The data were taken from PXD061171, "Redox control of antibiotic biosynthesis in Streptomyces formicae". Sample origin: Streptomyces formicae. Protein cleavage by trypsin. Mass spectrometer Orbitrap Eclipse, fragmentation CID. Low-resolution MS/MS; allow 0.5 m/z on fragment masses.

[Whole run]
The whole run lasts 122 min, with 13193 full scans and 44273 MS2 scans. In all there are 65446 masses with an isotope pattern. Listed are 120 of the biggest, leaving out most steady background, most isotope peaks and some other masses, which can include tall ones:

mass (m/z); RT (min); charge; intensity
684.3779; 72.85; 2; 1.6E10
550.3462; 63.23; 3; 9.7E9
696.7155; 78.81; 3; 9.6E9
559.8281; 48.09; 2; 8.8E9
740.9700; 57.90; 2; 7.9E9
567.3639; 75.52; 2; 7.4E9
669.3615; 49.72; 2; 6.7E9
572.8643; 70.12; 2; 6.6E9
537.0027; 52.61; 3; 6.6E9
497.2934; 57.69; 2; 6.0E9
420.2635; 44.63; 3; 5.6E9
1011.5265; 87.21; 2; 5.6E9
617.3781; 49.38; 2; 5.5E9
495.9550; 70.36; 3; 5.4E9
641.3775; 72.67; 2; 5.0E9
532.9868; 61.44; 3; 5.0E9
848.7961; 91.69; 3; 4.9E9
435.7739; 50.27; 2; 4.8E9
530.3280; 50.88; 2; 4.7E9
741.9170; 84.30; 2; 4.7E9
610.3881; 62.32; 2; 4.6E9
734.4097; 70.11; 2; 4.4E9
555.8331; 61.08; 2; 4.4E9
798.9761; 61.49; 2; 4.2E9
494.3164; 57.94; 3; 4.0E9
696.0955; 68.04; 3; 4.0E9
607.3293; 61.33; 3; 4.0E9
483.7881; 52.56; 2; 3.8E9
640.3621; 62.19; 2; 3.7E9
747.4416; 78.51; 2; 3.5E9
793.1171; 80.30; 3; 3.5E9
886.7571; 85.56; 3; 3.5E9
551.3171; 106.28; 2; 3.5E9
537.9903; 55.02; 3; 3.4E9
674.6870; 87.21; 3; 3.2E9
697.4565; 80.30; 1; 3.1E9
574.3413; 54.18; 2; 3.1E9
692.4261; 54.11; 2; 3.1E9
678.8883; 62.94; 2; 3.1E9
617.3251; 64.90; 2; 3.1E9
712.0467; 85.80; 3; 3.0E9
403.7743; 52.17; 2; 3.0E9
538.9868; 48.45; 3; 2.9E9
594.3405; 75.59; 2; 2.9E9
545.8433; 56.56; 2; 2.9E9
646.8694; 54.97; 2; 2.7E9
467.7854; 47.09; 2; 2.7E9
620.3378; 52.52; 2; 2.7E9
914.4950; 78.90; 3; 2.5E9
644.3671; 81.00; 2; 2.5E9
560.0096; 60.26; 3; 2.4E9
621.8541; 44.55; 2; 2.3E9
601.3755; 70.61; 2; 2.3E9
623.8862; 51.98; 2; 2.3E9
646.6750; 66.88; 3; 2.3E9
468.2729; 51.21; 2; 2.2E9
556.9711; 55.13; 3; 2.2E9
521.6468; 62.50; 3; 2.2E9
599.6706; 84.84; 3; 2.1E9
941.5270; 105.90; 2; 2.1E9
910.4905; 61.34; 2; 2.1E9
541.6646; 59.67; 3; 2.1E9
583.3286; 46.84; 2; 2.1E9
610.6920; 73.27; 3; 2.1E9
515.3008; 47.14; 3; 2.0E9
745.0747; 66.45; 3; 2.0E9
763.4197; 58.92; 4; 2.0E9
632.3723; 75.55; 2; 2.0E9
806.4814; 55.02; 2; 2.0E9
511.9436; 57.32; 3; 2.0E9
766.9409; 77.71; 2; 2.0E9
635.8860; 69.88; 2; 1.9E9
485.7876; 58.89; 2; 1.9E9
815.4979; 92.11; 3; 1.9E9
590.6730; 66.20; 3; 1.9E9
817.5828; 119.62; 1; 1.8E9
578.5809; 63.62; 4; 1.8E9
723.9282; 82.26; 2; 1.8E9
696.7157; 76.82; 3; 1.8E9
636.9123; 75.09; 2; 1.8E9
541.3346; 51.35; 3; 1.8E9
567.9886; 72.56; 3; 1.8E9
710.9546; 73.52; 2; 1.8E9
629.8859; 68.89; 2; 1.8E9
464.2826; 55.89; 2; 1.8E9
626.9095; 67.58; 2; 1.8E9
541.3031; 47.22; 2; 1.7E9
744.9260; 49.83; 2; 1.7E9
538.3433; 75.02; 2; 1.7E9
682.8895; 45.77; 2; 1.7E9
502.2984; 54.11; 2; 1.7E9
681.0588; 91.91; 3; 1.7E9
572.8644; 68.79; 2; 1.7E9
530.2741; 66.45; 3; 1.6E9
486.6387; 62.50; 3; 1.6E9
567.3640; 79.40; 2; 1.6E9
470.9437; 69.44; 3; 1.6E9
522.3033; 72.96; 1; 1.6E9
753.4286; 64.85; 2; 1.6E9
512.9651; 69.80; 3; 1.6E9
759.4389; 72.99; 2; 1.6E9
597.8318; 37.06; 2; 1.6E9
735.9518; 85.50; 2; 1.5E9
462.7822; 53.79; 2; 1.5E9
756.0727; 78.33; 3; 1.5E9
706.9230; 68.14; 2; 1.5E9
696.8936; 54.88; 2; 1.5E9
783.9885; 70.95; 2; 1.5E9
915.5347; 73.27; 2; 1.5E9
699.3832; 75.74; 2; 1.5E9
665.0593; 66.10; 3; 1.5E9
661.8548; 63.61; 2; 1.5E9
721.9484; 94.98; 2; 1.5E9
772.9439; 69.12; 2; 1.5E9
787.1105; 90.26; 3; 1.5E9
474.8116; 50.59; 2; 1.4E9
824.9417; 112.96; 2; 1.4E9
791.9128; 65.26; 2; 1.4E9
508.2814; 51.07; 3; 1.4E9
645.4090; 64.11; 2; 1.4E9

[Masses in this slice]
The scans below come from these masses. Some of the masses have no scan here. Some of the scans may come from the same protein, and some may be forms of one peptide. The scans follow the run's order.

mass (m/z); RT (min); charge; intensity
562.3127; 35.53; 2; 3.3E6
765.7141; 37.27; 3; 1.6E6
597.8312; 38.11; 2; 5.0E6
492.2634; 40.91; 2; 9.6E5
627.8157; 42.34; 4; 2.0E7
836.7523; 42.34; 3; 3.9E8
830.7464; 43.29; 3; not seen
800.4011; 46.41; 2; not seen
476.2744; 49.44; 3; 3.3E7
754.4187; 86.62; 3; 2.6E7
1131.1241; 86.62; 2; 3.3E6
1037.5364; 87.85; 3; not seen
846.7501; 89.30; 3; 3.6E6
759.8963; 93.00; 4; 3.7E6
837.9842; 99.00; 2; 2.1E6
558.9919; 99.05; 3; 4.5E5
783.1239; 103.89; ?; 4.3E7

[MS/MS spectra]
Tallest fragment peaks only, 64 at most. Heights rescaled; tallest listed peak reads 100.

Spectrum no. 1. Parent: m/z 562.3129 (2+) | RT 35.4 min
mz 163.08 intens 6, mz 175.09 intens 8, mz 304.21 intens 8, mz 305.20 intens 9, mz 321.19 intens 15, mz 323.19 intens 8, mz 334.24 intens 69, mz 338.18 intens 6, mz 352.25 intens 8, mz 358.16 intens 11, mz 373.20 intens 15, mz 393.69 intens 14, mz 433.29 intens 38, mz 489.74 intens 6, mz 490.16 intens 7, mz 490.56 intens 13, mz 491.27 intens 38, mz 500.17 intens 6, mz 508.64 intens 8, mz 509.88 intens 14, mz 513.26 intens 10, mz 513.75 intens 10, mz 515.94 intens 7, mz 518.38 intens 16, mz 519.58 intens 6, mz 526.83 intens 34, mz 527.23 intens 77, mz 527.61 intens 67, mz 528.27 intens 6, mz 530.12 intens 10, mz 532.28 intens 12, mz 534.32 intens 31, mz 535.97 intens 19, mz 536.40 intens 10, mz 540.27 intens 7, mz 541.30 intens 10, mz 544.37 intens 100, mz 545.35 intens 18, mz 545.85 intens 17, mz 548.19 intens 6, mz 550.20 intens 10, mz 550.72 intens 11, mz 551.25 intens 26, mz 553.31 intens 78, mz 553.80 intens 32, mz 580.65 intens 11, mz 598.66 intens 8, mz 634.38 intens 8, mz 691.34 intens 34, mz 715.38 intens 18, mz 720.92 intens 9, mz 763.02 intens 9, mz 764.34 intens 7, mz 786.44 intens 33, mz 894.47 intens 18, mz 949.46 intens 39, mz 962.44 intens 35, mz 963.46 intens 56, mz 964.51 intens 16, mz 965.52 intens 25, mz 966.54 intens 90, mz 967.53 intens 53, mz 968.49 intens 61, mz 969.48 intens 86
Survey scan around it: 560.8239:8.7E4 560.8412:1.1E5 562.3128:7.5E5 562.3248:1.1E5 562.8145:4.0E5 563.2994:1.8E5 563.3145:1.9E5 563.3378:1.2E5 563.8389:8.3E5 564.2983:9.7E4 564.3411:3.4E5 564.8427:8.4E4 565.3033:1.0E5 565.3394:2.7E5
Putative peptide: (tmtpro)-QGPQAYR
Confidence: 95%
Assignments:
175.09: y1
338.18: y2
634.38: y5
691.34: y6
433.29: b1
490.16: b2
715.38: b4
786.44: b5
949.46: b6
321.19: y2-NH3
553.31: precursor-H2O²⁺

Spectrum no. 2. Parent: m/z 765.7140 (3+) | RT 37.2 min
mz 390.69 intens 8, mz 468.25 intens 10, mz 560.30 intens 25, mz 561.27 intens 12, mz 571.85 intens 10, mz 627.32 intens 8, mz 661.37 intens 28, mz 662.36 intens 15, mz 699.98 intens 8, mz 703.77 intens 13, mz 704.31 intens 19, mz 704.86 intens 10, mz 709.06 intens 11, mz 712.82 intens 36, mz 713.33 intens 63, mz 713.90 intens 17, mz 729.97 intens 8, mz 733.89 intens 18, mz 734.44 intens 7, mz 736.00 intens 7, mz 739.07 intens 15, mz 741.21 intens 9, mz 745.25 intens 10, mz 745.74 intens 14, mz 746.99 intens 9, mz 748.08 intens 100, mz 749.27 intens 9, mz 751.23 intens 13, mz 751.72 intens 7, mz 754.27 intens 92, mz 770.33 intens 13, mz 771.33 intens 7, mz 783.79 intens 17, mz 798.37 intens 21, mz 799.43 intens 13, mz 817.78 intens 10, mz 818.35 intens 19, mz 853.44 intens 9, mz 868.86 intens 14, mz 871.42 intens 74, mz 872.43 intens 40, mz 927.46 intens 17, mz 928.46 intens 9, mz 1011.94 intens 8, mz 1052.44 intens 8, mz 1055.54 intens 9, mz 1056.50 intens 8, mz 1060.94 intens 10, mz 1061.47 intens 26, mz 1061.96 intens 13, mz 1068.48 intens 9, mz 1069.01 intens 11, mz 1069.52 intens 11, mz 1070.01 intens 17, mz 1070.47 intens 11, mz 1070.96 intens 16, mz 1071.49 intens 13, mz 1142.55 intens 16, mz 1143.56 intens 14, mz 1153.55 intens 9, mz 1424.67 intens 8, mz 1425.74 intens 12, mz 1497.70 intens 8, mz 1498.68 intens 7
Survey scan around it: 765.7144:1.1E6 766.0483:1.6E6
Putative peptide: (tmtpro)-YSTNTPGQSQEHTGTQVR
Confidence: 99%
Assignments:
560.30: y5
661.37: y6
798.37: y7
927.46: y8
1055.54: y9
1142.55: y10
571.85: y10²⁺
1424.67: y13
713.33: y13²⁺
468.25: b1
770.33: b4
871.42: b5
1153.55: b8
1497.70: b11
818.35: b12²⁺
868.86: b13²⁺
1011.94: b16²⁺
1061.47: b17²⁺
754.27: y14-H2O²⁺
853.44: b5-H2O
561.27: y5 13C
662.36: y6 13C
771.33: b4 13C
799.43: y7 13C
872.43: b5 13C
928.46: y8 13C
1056.50: y9 13C
1143.56: y10 13C
1498.68: b11 13C

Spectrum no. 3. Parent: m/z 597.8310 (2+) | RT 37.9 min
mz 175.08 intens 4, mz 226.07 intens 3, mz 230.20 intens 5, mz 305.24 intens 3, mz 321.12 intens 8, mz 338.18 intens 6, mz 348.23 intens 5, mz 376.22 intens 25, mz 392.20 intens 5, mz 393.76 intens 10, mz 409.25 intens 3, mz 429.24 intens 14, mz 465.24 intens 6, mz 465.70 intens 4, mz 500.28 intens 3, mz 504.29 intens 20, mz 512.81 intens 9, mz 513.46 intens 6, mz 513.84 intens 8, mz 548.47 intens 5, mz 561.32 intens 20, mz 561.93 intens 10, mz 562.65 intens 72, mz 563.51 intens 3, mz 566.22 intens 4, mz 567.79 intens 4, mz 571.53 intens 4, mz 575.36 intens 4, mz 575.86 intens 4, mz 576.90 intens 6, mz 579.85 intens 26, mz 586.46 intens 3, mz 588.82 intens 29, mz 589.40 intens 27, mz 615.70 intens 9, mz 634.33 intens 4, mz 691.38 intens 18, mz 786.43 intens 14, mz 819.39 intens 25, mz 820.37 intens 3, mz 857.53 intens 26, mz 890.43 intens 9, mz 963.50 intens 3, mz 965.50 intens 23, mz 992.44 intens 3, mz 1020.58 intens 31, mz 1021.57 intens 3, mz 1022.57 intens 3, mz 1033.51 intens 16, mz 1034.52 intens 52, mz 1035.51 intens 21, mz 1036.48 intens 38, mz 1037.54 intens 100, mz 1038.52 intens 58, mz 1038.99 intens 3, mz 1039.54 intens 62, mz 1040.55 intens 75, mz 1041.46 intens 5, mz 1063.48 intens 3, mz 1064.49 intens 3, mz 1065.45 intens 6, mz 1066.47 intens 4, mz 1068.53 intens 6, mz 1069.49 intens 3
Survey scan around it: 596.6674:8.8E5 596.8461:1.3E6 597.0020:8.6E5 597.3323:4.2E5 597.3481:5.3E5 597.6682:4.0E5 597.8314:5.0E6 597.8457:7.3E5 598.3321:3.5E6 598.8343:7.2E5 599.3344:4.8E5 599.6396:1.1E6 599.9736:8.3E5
Against scan 1, this peptide measures about 71.04 Da heavier. The peaks in common include scan 1's y1, y2, y5 and y6. Moved by the same mass: scan 1's b1 to 504.29 (b2 here), b2 to 561.32 (b3 here), b4 to 786.43 (b5 here), b5 to 857.53 (b6 here), b6 to 1020.58 (b7 here).
Putative peptide: (tmtpro)-AQGPQAYR
Confidence: 99%
Assignments:
175.08: y1
338.18: y2
409.25: y3
634.33: y5
691.38: y6
819.39: y7
376.22: b1
504.29: b2
561.32: b3
786.43: b5
857.53: b6
1020.58: b7
321.12: y2-NH3
392.20: y3-NH3
348.23: a1
588.82: precursor-H2O²⁺
820.37: y7 13C
1021.57: b7 13C

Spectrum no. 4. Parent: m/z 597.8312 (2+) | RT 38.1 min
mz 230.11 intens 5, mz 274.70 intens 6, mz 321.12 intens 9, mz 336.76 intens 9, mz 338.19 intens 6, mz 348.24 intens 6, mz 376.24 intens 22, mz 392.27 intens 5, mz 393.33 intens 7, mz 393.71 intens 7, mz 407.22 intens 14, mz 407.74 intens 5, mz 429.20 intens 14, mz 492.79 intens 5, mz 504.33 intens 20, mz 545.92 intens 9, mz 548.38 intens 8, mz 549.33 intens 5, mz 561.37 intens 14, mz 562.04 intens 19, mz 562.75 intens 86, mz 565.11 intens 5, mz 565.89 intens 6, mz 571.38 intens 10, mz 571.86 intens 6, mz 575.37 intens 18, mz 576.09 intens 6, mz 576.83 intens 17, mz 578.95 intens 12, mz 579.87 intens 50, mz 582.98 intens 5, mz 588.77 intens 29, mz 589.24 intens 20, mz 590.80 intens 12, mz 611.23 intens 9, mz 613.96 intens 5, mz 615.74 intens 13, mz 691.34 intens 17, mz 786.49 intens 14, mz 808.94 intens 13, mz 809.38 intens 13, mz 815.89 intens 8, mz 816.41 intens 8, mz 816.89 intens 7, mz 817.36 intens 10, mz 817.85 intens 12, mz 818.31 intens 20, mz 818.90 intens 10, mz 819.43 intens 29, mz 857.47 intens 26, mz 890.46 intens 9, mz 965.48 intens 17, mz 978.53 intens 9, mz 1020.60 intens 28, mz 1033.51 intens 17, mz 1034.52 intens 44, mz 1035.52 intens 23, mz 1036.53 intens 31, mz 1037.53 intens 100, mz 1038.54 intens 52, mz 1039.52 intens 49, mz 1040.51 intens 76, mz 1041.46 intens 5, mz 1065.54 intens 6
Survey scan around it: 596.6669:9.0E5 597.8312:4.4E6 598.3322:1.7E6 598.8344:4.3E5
Same precursor as scan 3 and at about the same time. Shared peaks include scan 3's b2, b3, b5, b6, b7, y2, y6 and y7.
Putative peptide: (tmtpro)-AQGPQAYR
Confidence: 99%
Assignments:
338.19: y2
691.34: y6
819.43: y7
376.24: b1
504.33: b2
561.37: b3
786.49: b5
857.47: b6
1020.60: b7
321.12: y2-NH3
392.27: y3-NH3
348.24: a1
588.77: precursor-H2O²⁺

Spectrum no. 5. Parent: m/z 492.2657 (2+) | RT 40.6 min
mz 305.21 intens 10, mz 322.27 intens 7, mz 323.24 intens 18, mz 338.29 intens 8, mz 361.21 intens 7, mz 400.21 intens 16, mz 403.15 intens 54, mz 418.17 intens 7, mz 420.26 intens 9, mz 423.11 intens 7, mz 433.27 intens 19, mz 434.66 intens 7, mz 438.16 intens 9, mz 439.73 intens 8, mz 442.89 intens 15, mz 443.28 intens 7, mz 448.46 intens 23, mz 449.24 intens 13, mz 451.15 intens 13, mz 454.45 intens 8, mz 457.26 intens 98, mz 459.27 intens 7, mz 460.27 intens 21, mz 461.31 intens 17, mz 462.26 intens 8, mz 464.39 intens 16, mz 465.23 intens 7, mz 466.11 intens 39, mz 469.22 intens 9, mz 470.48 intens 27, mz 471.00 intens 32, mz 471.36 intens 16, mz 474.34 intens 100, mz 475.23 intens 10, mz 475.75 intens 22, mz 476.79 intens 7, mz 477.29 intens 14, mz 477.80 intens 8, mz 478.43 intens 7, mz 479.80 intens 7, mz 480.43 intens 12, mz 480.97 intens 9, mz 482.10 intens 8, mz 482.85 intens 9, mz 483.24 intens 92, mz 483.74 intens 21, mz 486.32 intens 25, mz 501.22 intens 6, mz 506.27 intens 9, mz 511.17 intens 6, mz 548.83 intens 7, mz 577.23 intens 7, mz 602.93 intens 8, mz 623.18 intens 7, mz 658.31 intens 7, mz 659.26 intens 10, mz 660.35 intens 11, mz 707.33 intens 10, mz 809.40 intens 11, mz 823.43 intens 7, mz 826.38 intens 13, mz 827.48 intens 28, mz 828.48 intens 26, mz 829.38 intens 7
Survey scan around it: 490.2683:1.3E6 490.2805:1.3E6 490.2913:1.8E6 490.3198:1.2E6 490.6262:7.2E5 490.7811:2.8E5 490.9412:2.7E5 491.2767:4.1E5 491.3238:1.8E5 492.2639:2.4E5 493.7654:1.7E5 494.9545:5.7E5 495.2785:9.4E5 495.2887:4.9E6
Putative peptide: no reliable match

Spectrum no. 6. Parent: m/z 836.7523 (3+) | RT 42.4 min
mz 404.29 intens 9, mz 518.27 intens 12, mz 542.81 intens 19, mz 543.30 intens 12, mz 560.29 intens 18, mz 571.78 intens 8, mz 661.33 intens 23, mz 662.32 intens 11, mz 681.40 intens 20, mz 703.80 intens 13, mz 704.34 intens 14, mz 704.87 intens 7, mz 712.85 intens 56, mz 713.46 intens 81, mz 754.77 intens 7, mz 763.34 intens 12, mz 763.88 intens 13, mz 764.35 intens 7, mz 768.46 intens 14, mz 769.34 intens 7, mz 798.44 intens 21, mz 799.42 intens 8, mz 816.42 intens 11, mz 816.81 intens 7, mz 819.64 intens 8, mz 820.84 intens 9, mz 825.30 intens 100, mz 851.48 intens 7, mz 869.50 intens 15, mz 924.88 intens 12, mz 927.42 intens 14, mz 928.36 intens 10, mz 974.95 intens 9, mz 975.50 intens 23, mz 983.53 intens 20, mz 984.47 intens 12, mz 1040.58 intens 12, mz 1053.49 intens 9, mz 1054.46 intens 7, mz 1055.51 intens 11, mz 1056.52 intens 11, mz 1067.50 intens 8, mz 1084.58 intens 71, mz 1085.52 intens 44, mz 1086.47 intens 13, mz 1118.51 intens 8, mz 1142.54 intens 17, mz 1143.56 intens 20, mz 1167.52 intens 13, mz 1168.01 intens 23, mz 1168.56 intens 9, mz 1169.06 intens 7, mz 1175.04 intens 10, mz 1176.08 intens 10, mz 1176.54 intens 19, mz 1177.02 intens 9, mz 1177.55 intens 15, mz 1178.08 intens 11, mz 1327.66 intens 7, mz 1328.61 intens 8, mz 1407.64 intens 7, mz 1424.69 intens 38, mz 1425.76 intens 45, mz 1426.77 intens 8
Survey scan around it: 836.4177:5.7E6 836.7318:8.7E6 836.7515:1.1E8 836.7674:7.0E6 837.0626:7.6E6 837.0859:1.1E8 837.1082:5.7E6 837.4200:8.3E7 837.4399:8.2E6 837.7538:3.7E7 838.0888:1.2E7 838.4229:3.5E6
Relative to scan 2, this peptide measures about 213.11 Da heavier. Shared peaks include that scan's y6, y7, y8, y9, y10, y10²⁺, y13 and y13²⁺. Shifted by that mass, divided by the ion's charge: scan 2's b1 to 681.40 (b3 here), b4 to 983.53 (b6 here), b5 to 1084.58 (b7 here), b12²⁺ to 924.88 (b14²⁺ here), b13²⁺ to 974.95 (b15²⁺ here).
Putative peptide: (tmtpro)-VNYSTNTPGQSQEHTGTQVR
Confidence: 99%
Assignments:
560.29: y5
661.33: y6
798.44: y7
927.42: y8
1055.51: y9
1142.54: y10
571.78: y10²⁺
1327.66: y12
1424.69: y13
712.85: y13²⁺
763.34: y14²⁺
820.84: y15²⁺
404.29: b1
518.27: b2
681.40: b3
768.46: b4
869.50: b5
983.53: b6
1084.58: b7
924.88: b14²⁺
974.95: b15²⁺
1118.51: b18²⁺
1168.01: b19²⁺
543.30: y5-NH3
1407.64: y13-NH3
703.80: y13-H2O²⁺
851.48: b5-H2O
1067.50: b7-NH3
662.32: y6 13C
769.34: b4 13C
799.42: y7 13C
928.36: y8 13C
984.47: b6 13C
1085.52: b7 13C

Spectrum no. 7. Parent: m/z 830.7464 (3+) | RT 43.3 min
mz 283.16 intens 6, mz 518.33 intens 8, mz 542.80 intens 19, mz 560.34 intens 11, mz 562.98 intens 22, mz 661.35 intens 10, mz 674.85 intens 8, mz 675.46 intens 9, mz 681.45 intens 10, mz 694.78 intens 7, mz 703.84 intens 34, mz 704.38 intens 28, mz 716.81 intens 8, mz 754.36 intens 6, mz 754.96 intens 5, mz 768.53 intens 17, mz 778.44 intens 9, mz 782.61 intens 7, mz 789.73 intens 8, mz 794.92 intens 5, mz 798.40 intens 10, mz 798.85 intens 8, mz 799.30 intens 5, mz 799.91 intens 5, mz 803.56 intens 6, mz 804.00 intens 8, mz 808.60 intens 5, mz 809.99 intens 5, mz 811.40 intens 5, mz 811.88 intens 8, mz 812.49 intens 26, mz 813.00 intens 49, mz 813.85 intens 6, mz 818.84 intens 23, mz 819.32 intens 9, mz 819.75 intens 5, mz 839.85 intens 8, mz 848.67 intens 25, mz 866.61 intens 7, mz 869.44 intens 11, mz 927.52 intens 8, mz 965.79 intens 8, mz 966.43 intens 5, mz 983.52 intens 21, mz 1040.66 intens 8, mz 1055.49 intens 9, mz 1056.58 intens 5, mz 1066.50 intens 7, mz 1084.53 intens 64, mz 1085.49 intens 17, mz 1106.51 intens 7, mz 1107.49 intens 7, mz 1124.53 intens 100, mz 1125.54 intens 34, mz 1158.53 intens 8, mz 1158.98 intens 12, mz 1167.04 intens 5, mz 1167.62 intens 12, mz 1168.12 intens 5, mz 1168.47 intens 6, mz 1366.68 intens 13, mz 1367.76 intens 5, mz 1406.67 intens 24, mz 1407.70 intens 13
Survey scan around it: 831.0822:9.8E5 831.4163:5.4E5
Compared with scan 6, this peptide measures about 18.02 Da lighter. Recurring here: that scan's b5, b6, b7, y5, y6, y7, y8 and y9. Moved by the same mass, divided by the ion's charge: that scan's b15²⁺ to 965.79, b19²⁺ to 1158.98, y10 to 1124.53, y10²⁺ to 562.98, y13 to 1406.67.
Putative peptide: (tmtpro)-VNYSTNTPGQS(-h2o)QEHTGTQVR
Confidence: 90%
Assignments:
560.34: y5
661.35: y6
798.40: y7
927.52: y8
1055.49: y9
1124.53: y10
562.98: y10²⁺
1406.67: y13
703.84: y13²⁺
754.36: y14²⁺
811.88: y15²⁺
518.33: b2
681.45: b3
768.53: b4
869.44: b5
983.52: b6
1084.53: b7
542.80: b7²⁺
1366.68: b10
782.61: b12²⁺
965.79: b15²⁺
1158.98: b19²⁺
1106.51: y10-H2O
1107.49: y10-NH3
694.78: y13-H2O²⁺
1066.50: b7-H2O
674.85: b10-H2O²⁺
1085.49: b7 13C
1125.54: y10 13C
1367.76: b10 13C
1407.70: y13 13C

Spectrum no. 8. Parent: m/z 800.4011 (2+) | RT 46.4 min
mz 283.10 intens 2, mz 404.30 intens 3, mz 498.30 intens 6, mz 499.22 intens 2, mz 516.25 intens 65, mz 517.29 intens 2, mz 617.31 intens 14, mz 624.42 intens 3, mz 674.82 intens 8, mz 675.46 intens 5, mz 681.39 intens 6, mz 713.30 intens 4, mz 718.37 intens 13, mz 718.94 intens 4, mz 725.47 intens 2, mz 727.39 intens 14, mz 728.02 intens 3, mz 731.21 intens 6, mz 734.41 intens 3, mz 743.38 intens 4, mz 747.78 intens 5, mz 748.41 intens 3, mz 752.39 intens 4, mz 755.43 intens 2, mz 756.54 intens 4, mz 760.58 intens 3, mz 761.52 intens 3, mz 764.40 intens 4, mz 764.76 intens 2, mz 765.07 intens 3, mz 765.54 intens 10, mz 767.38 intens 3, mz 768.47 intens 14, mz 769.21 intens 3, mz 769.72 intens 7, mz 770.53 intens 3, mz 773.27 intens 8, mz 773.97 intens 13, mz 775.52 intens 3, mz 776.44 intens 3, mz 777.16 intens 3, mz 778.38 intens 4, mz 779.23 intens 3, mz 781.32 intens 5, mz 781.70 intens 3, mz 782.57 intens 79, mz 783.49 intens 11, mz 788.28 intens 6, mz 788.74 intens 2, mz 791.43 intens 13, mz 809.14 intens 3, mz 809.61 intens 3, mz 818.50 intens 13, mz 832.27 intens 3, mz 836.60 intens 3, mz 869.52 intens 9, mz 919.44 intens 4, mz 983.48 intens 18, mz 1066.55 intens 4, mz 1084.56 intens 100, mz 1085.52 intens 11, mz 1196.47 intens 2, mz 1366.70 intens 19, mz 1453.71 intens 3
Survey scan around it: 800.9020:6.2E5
Relative to scan 6, the neutral mass is about 908.45 Da lighter. Shared peaks include that scan's b1, b3, b4, b5, b6 and b7. Moved by the same mass: that scan's y13 to 516.25 (y5 here).
Putative peptide: (tmtpro)-VNYSTNTPGQSQ
Confidence: 99%
Assignments:
516.25: y5
617.31: y6
919.44: y9
1196.47: y11
404.30: b1
681.39: b3
768.47: b4
869.52: b5
983.48: b6
1084.56: b7
1366.70: b10
1453.71: b11
498.30: y5-H2O
713.30: y7-H2O
1066.55: b7-H2O
791.43: precursor-H2O²⁺
517.29: y5 13C
1085.52: b7 13C

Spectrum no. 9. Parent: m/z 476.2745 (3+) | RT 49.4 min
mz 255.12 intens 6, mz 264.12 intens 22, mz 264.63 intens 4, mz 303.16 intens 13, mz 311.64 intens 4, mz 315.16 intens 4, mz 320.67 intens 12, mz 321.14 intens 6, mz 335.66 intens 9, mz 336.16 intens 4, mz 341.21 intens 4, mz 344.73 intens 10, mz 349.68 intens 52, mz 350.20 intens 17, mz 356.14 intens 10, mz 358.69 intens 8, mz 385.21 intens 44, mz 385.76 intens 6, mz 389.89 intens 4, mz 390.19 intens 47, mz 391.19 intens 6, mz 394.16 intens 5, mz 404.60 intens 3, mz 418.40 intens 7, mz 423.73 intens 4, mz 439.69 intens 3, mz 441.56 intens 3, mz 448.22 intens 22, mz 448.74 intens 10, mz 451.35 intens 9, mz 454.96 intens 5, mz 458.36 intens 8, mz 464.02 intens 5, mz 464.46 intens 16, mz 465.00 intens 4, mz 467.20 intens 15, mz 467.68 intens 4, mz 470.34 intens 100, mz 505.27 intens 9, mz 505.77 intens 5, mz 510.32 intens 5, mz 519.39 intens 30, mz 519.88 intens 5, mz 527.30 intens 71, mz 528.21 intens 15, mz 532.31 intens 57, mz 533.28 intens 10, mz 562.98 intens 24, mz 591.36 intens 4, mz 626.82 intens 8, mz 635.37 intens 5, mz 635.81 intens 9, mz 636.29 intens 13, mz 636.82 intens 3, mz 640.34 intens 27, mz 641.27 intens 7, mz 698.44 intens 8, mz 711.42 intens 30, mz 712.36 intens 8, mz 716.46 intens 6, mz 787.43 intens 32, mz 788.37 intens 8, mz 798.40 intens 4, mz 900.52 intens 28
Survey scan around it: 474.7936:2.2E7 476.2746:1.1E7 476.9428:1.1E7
Putative peptide: (tmtpro)-LNPSALHSGAR
Confidence: 99%
Assignments:
303.16: y3
390.19: y4
527.30: y5
264.12: y5²⁺
640.34: y6
320.67: y6²⁺
711.42: y7
356.14: y7²⁺
798.40: y8
448.22: y9²⁺
505.27: y10²⁺
418.40: b1
532.31: b2
716.46: b4
787.43: b5
900.52: b6
519.39: b7²⁺
562.98: b8²⁺
591.36: b9²⁺
626.82: b10²⁺
698.44: b4-H2O
385.21: b5-H2O²⁺
470.34: precursor-H2O³⁺
391.19: y4 13C
528.21: y5 13C
533.28: b2 13C
641.27: y6 13C
712.36: y7 13C
788.37: b5 13C

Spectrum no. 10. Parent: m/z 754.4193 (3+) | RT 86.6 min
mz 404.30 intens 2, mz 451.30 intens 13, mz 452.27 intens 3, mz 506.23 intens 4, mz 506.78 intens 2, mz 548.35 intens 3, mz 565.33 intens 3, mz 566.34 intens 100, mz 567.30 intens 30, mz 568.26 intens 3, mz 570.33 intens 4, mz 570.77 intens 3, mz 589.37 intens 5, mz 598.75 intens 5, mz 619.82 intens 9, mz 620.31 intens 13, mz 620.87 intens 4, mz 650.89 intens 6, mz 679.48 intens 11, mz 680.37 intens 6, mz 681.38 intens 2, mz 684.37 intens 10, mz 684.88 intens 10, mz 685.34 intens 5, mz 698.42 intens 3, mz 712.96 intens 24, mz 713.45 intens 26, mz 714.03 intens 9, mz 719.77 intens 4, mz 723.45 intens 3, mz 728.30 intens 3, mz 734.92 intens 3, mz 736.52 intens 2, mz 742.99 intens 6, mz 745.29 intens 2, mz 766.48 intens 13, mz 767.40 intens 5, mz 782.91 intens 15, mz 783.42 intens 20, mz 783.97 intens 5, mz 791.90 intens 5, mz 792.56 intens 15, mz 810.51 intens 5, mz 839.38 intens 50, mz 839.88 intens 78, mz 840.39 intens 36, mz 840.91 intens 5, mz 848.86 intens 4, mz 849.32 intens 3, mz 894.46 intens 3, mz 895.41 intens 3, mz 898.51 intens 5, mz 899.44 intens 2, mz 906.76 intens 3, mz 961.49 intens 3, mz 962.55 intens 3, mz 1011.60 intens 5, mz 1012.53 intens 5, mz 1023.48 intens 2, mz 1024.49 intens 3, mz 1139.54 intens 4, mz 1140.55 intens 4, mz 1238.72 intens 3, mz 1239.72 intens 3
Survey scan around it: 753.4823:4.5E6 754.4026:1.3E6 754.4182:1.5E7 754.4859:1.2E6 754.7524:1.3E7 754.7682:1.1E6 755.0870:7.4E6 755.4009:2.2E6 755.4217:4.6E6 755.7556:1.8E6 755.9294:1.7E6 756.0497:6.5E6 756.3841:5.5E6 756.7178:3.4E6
Putative peptide: (tmtpro)-GGQGFFLQVEGASIDK(tmtpro)
Confidence: 99%
Assignments:
451.30: y1
566.34: y2
679.48: y3
766.48: y4
894.46: y6
1023.48: y7
898.51: b6
1011.60: b7
1139.54: b8
570.33: b8²⁺
1238.72: b9
620.31: b9²⁺
684.37: b10²⁺
712.96: b11²⁺
791.90: b13²⁺
548.35: y2-H2O
782.91: b13-H2O²⁺
839.88: b14-H2O²⁺
452.27: y1 13C
567.30: y2 13C
680.37: y3 13C
767.40: y4 13C
899.44: b6 13C

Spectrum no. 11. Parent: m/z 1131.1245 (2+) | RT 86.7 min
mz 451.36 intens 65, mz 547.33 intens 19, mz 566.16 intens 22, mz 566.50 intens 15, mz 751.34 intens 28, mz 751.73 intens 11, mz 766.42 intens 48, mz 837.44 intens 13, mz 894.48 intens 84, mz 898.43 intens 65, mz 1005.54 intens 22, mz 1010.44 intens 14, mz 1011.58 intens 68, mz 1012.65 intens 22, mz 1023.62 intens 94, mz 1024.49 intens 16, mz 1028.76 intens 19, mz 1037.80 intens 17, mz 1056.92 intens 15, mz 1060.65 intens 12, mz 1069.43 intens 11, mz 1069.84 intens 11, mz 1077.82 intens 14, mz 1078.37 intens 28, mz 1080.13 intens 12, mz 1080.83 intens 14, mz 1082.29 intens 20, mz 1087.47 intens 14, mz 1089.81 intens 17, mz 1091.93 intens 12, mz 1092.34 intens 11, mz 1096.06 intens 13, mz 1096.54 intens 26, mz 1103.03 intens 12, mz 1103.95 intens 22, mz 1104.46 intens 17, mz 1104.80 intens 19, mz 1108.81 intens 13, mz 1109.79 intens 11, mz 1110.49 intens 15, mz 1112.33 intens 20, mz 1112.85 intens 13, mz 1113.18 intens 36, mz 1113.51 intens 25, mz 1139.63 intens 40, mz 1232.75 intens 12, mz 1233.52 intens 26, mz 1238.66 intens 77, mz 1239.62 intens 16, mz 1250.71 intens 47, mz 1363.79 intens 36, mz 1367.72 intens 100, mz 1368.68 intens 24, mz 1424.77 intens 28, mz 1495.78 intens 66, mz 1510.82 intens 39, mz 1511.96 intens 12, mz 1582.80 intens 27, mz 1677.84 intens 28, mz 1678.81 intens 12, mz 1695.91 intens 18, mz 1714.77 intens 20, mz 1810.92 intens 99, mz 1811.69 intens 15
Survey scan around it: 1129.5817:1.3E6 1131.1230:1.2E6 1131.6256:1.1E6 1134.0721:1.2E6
Same neutral mass as scan 10, at another charge and at about the same time. The peaks in common include that scan's b6, b7, b8, b9, y1, y4, y6 and y7.
Putative peptide: (tmtpro)-GGQGFFLQVEGASIDK(tmtpro)
Confidence: 99%
Assignments:
451.36: y1
766.42: y4
837.44: y5
894.48: y6
1023.62: y7
1250.71: y9
1363.79: y10
1510.82: y11
547.33: b3
751.34: b5
898.43: b6
1011.58: b7
1139.63: b8
1238.66: b9
1367.72: b10
1424.77: b11
1495.78: b12
1582.80: b13
1695.91: b14
1810.92: b15
1005.54: y7-H2O
1677.84: b14-H2O
1012.65: b7 13C
1024.49: y7 13C
1239.62: b9 13C
1368.68: b10 13C
1511.96: y11 13C
1678.81: b14-H2O 13C

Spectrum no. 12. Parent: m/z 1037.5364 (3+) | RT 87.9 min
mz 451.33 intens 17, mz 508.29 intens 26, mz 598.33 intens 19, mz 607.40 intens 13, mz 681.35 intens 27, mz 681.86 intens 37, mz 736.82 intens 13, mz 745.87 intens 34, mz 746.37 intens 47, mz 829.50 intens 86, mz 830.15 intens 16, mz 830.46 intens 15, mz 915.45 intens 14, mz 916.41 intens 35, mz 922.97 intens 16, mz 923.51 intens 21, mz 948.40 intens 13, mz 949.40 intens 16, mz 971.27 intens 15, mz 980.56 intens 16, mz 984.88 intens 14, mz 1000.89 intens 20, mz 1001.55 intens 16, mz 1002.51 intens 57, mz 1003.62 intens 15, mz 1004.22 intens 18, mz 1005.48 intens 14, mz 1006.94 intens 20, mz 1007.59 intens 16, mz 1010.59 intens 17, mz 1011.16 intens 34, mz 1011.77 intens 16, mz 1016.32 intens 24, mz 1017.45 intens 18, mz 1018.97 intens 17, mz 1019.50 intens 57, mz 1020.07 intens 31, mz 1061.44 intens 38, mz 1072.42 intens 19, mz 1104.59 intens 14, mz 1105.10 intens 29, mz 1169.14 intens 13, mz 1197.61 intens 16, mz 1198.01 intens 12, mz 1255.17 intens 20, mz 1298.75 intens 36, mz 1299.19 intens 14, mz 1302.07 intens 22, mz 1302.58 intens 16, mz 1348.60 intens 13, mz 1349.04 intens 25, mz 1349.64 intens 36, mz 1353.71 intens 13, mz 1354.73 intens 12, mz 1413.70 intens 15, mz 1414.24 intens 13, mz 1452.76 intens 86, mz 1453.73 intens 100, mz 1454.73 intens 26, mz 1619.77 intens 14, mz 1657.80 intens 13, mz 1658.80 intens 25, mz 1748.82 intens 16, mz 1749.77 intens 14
Putative peptide: (tmtpro)-ELSNAEIYEVPEVM(ox)LGGEGSSFK(tmtpro) via the M+1 peak
Confidence: 90%
Assignments:
451.33: y1
598.33: y2
829.50: y5
508.29: y7²⁺
1072.42: y8
1657.80: y13
948.40: b6
1061.44: b7
1353.71: b9
1452.76: b10
1019.50: b15²⁺
1010.59: b15-H2O²⁺
1354.73: b9 13C

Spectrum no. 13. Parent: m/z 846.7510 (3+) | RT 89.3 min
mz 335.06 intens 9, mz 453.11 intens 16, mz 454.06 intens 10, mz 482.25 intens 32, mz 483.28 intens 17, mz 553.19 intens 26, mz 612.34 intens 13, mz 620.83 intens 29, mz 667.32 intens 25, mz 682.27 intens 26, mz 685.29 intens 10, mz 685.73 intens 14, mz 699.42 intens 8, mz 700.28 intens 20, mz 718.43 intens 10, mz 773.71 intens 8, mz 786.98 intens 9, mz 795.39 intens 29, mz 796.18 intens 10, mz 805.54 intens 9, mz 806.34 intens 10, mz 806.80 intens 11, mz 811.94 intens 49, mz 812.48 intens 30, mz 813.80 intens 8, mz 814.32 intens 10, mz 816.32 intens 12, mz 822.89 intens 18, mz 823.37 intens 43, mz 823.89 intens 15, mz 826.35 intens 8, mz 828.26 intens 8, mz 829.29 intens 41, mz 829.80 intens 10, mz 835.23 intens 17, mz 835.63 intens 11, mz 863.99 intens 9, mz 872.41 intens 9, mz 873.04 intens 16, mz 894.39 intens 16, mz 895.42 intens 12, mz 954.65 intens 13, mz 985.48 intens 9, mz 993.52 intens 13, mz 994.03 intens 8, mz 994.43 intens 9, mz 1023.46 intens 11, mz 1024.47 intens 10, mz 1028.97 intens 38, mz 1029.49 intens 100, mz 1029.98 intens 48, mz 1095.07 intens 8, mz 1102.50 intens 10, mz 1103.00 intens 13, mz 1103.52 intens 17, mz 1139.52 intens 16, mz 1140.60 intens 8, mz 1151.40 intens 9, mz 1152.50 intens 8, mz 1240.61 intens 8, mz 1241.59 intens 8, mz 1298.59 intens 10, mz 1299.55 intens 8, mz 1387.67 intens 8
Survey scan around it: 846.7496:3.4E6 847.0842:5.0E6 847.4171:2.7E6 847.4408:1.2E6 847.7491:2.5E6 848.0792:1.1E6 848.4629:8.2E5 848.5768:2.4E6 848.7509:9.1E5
Putative peptide: (tmtpro)-TVNSFTGQTFQEVQNAFC(cam)R
Confidence: 99%
Assignments:
335.06: y2
482.25: y3
553.19: y4
667.32: y5
795.39: y6
894.39: y7
1023.46: y8
1151.40: y9
1298.59: y10
700.28: y11²⁺
954.65: b6
1139.52: b8
1240.61: b9
620.83: b9²⁺
1387.67: b10
823.37: b12²⁺
872.41: b13²⁺
1029.49: b16²⁺
1103.00: b17²⁺
993.52: b15²⁺ or b7-H2O
895.42: y7 13C
1140.60: b8 13C
1152.50: y9 13C
1241.59: b9 13C
1299.55: y10 13C

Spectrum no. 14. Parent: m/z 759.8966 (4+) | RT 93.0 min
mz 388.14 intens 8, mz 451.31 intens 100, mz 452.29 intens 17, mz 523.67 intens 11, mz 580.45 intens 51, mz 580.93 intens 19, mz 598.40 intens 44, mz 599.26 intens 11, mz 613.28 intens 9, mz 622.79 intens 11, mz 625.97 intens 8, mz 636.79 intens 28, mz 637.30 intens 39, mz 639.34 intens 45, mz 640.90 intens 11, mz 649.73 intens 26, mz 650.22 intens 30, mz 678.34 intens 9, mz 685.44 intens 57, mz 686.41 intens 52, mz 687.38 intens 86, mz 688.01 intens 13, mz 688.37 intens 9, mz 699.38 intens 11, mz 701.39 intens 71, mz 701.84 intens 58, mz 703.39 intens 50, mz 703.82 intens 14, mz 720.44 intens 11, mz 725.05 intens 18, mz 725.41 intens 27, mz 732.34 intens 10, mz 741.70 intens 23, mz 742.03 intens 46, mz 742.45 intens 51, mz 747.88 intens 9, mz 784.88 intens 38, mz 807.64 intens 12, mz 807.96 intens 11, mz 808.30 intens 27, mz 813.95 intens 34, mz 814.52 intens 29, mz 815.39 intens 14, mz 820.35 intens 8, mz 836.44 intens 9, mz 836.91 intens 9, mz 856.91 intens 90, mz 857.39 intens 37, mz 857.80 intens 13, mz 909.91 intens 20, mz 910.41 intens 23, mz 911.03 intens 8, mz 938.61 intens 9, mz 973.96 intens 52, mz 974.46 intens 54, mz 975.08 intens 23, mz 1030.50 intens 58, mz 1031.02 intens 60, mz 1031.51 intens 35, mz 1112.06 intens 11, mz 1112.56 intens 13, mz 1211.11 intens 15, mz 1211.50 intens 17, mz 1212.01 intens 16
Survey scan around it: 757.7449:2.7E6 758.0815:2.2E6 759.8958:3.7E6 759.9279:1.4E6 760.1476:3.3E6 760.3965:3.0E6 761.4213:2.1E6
Putative peptide: (tmtpro)-VEGAPVSTC(cam)HSELFGALYESFK(tmtpro)
Confidence: 90%
Assignments:
451.31: y1
598.40: y2
685.44: y3
814.52: y4
857.39: b6
836.91: b13²⁺
909.91: b14²⁺
938.61: b15²⁺
974.46: b16²⁺
1031.02: b17²⁺
1112.06: b18²⁺
580.45: y2-H2O
1211.11: b20-H2O²⁺
452.29: y1 13C
599.26: y2 13C
815.39: y4 13C

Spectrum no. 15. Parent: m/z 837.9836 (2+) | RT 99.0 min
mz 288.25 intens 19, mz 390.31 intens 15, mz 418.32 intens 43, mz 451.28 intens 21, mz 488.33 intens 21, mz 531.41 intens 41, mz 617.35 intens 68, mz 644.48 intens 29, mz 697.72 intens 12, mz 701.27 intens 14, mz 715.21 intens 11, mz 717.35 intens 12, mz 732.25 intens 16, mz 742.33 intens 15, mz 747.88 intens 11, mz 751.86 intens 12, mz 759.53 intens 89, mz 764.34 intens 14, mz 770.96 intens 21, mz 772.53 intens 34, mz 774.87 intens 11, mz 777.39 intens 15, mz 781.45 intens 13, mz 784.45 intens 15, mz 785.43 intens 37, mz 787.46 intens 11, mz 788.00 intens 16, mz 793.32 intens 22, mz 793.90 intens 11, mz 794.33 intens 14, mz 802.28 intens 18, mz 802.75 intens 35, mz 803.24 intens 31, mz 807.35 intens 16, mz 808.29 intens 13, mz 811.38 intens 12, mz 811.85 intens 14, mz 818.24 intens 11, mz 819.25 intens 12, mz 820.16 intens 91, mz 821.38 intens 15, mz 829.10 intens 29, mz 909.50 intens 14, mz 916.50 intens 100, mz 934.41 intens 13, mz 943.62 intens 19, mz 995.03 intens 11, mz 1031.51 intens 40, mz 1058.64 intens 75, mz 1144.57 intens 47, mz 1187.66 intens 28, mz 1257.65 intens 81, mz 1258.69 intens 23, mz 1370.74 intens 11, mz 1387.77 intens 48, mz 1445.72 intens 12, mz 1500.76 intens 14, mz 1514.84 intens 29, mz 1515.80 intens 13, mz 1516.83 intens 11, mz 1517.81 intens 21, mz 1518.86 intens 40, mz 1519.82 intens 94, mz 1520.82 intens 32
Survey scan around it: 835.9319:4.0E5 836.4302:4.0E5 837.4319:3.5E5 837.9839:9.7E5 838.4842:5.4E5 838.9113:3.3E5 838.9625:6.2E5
Putative peptide: (tmtpro)-LIIDALDEAEIR
Confidence: 99%
Assignments:
288.25: y2
488.33: y4
617.35: y5
732.25: y6
916.50: y8
1031.51: y9
1144.57: y10
1257.65: y11
418.32: b1
531.41: b2
644.48: b3
759.53: b4
943.62: b6
1058.64: b7
1187.66: b8
1387.77: b10
1500.76: b11
390.31: a1
829.10: precursor-H2O²⁺

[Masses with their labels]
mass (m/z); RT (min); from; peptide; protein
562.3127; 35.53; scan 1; (tmtpro)-QGPQAYR; Alkaline phosphatase (A0A291QCJ4)
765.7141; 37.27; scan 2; (tmtpro)-YSTNTPGQSQEHTGTQVR; Alkaline phosphatase (A0A291QCJ4)
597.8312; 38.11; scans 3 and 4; (tmtpro)-AQGPQAYR; Alkaline phosphatase (A0A291QCJ4)
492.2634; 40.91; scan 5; unknown; -
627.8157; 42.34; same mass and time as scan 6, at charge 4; (tmtpro)-VNYSTNTPGQSQEHTGTQVR; Alkaline phosphatase (A0A291QCJ4)
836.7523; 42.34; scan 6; (tmtpro)-VNYSTNTPGQSQEHTGTQVR; Alkaline phosphatase (A0A291QCJ4)
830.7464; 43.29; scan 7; (tmtpro)-VNYSTNTPGQS(-h2o)QEHTGTQVR; Alkaline phosphatase (A0A291QCJ4)
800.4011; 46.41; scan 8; (tmtpro)-VNYSTNTPGQSQ; Alkaline phosphatase (A0A291QCJ4)
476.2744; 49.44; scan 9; (tmtpro)-LNPSALHSGAR; Uncharacterized protein (A0A291QBZ8)
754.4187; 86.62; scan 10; (tmtpro)-GGQGFFLQVEGASIDK(tmtpro); Alkaline phosphatase (A0A291QCJ4)
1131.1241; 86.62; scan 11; (tmtpro)-GGQGFFLQVEGASIDK(tmtpro); Alkaline phosphatase (A0A291QCJ4)
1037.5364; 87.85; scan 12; (tmtpro)-ELSNAEIYEVPEVM(ox)LGGEGSSFK(tmtpro) via the M+1 peak; Uncharacterized protein (A0A291QBZ8)
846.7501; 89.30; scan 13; (tmtpro)-TVNSFTGQTFQEVQNAFC(cam)R; Tellurium resistance protein TerD (A0A291Q650)
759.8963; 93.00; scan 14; (tmtpro)-VEGAPVSTC(cam)HSELFGALYESFK(tmtpro); Uncharacterized protein (A0A291QBZ8)
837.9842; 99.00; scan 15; (tmtpro)-LIIDALDEAEIR; Uncharacterized protein (A0A291QBZ8)
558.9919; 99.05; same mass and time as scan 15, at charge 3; (tmtpro)-LIIDALDEAEIR; Uncharacterized protein (A0A291QBZ8)
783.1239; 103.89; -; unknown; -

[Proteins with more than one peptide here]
- Scans 1, 2, 3, 4, 6, 7, 8, 10 and 11: 6 peptides of Alkaline phosphatase (KY5_4199c, A0A291QCJ4). These scans cover residues 324-339, 411-430 and 433-440 of its 461 residues.
- Scans 9, 12, 14 and 15: 4 peptides of Uncharacterized protein (KY5_4213, A0A291QBZ8). These scans cover residues 120-131, 436-457, 514-536 and 607-617 of its 720 residues.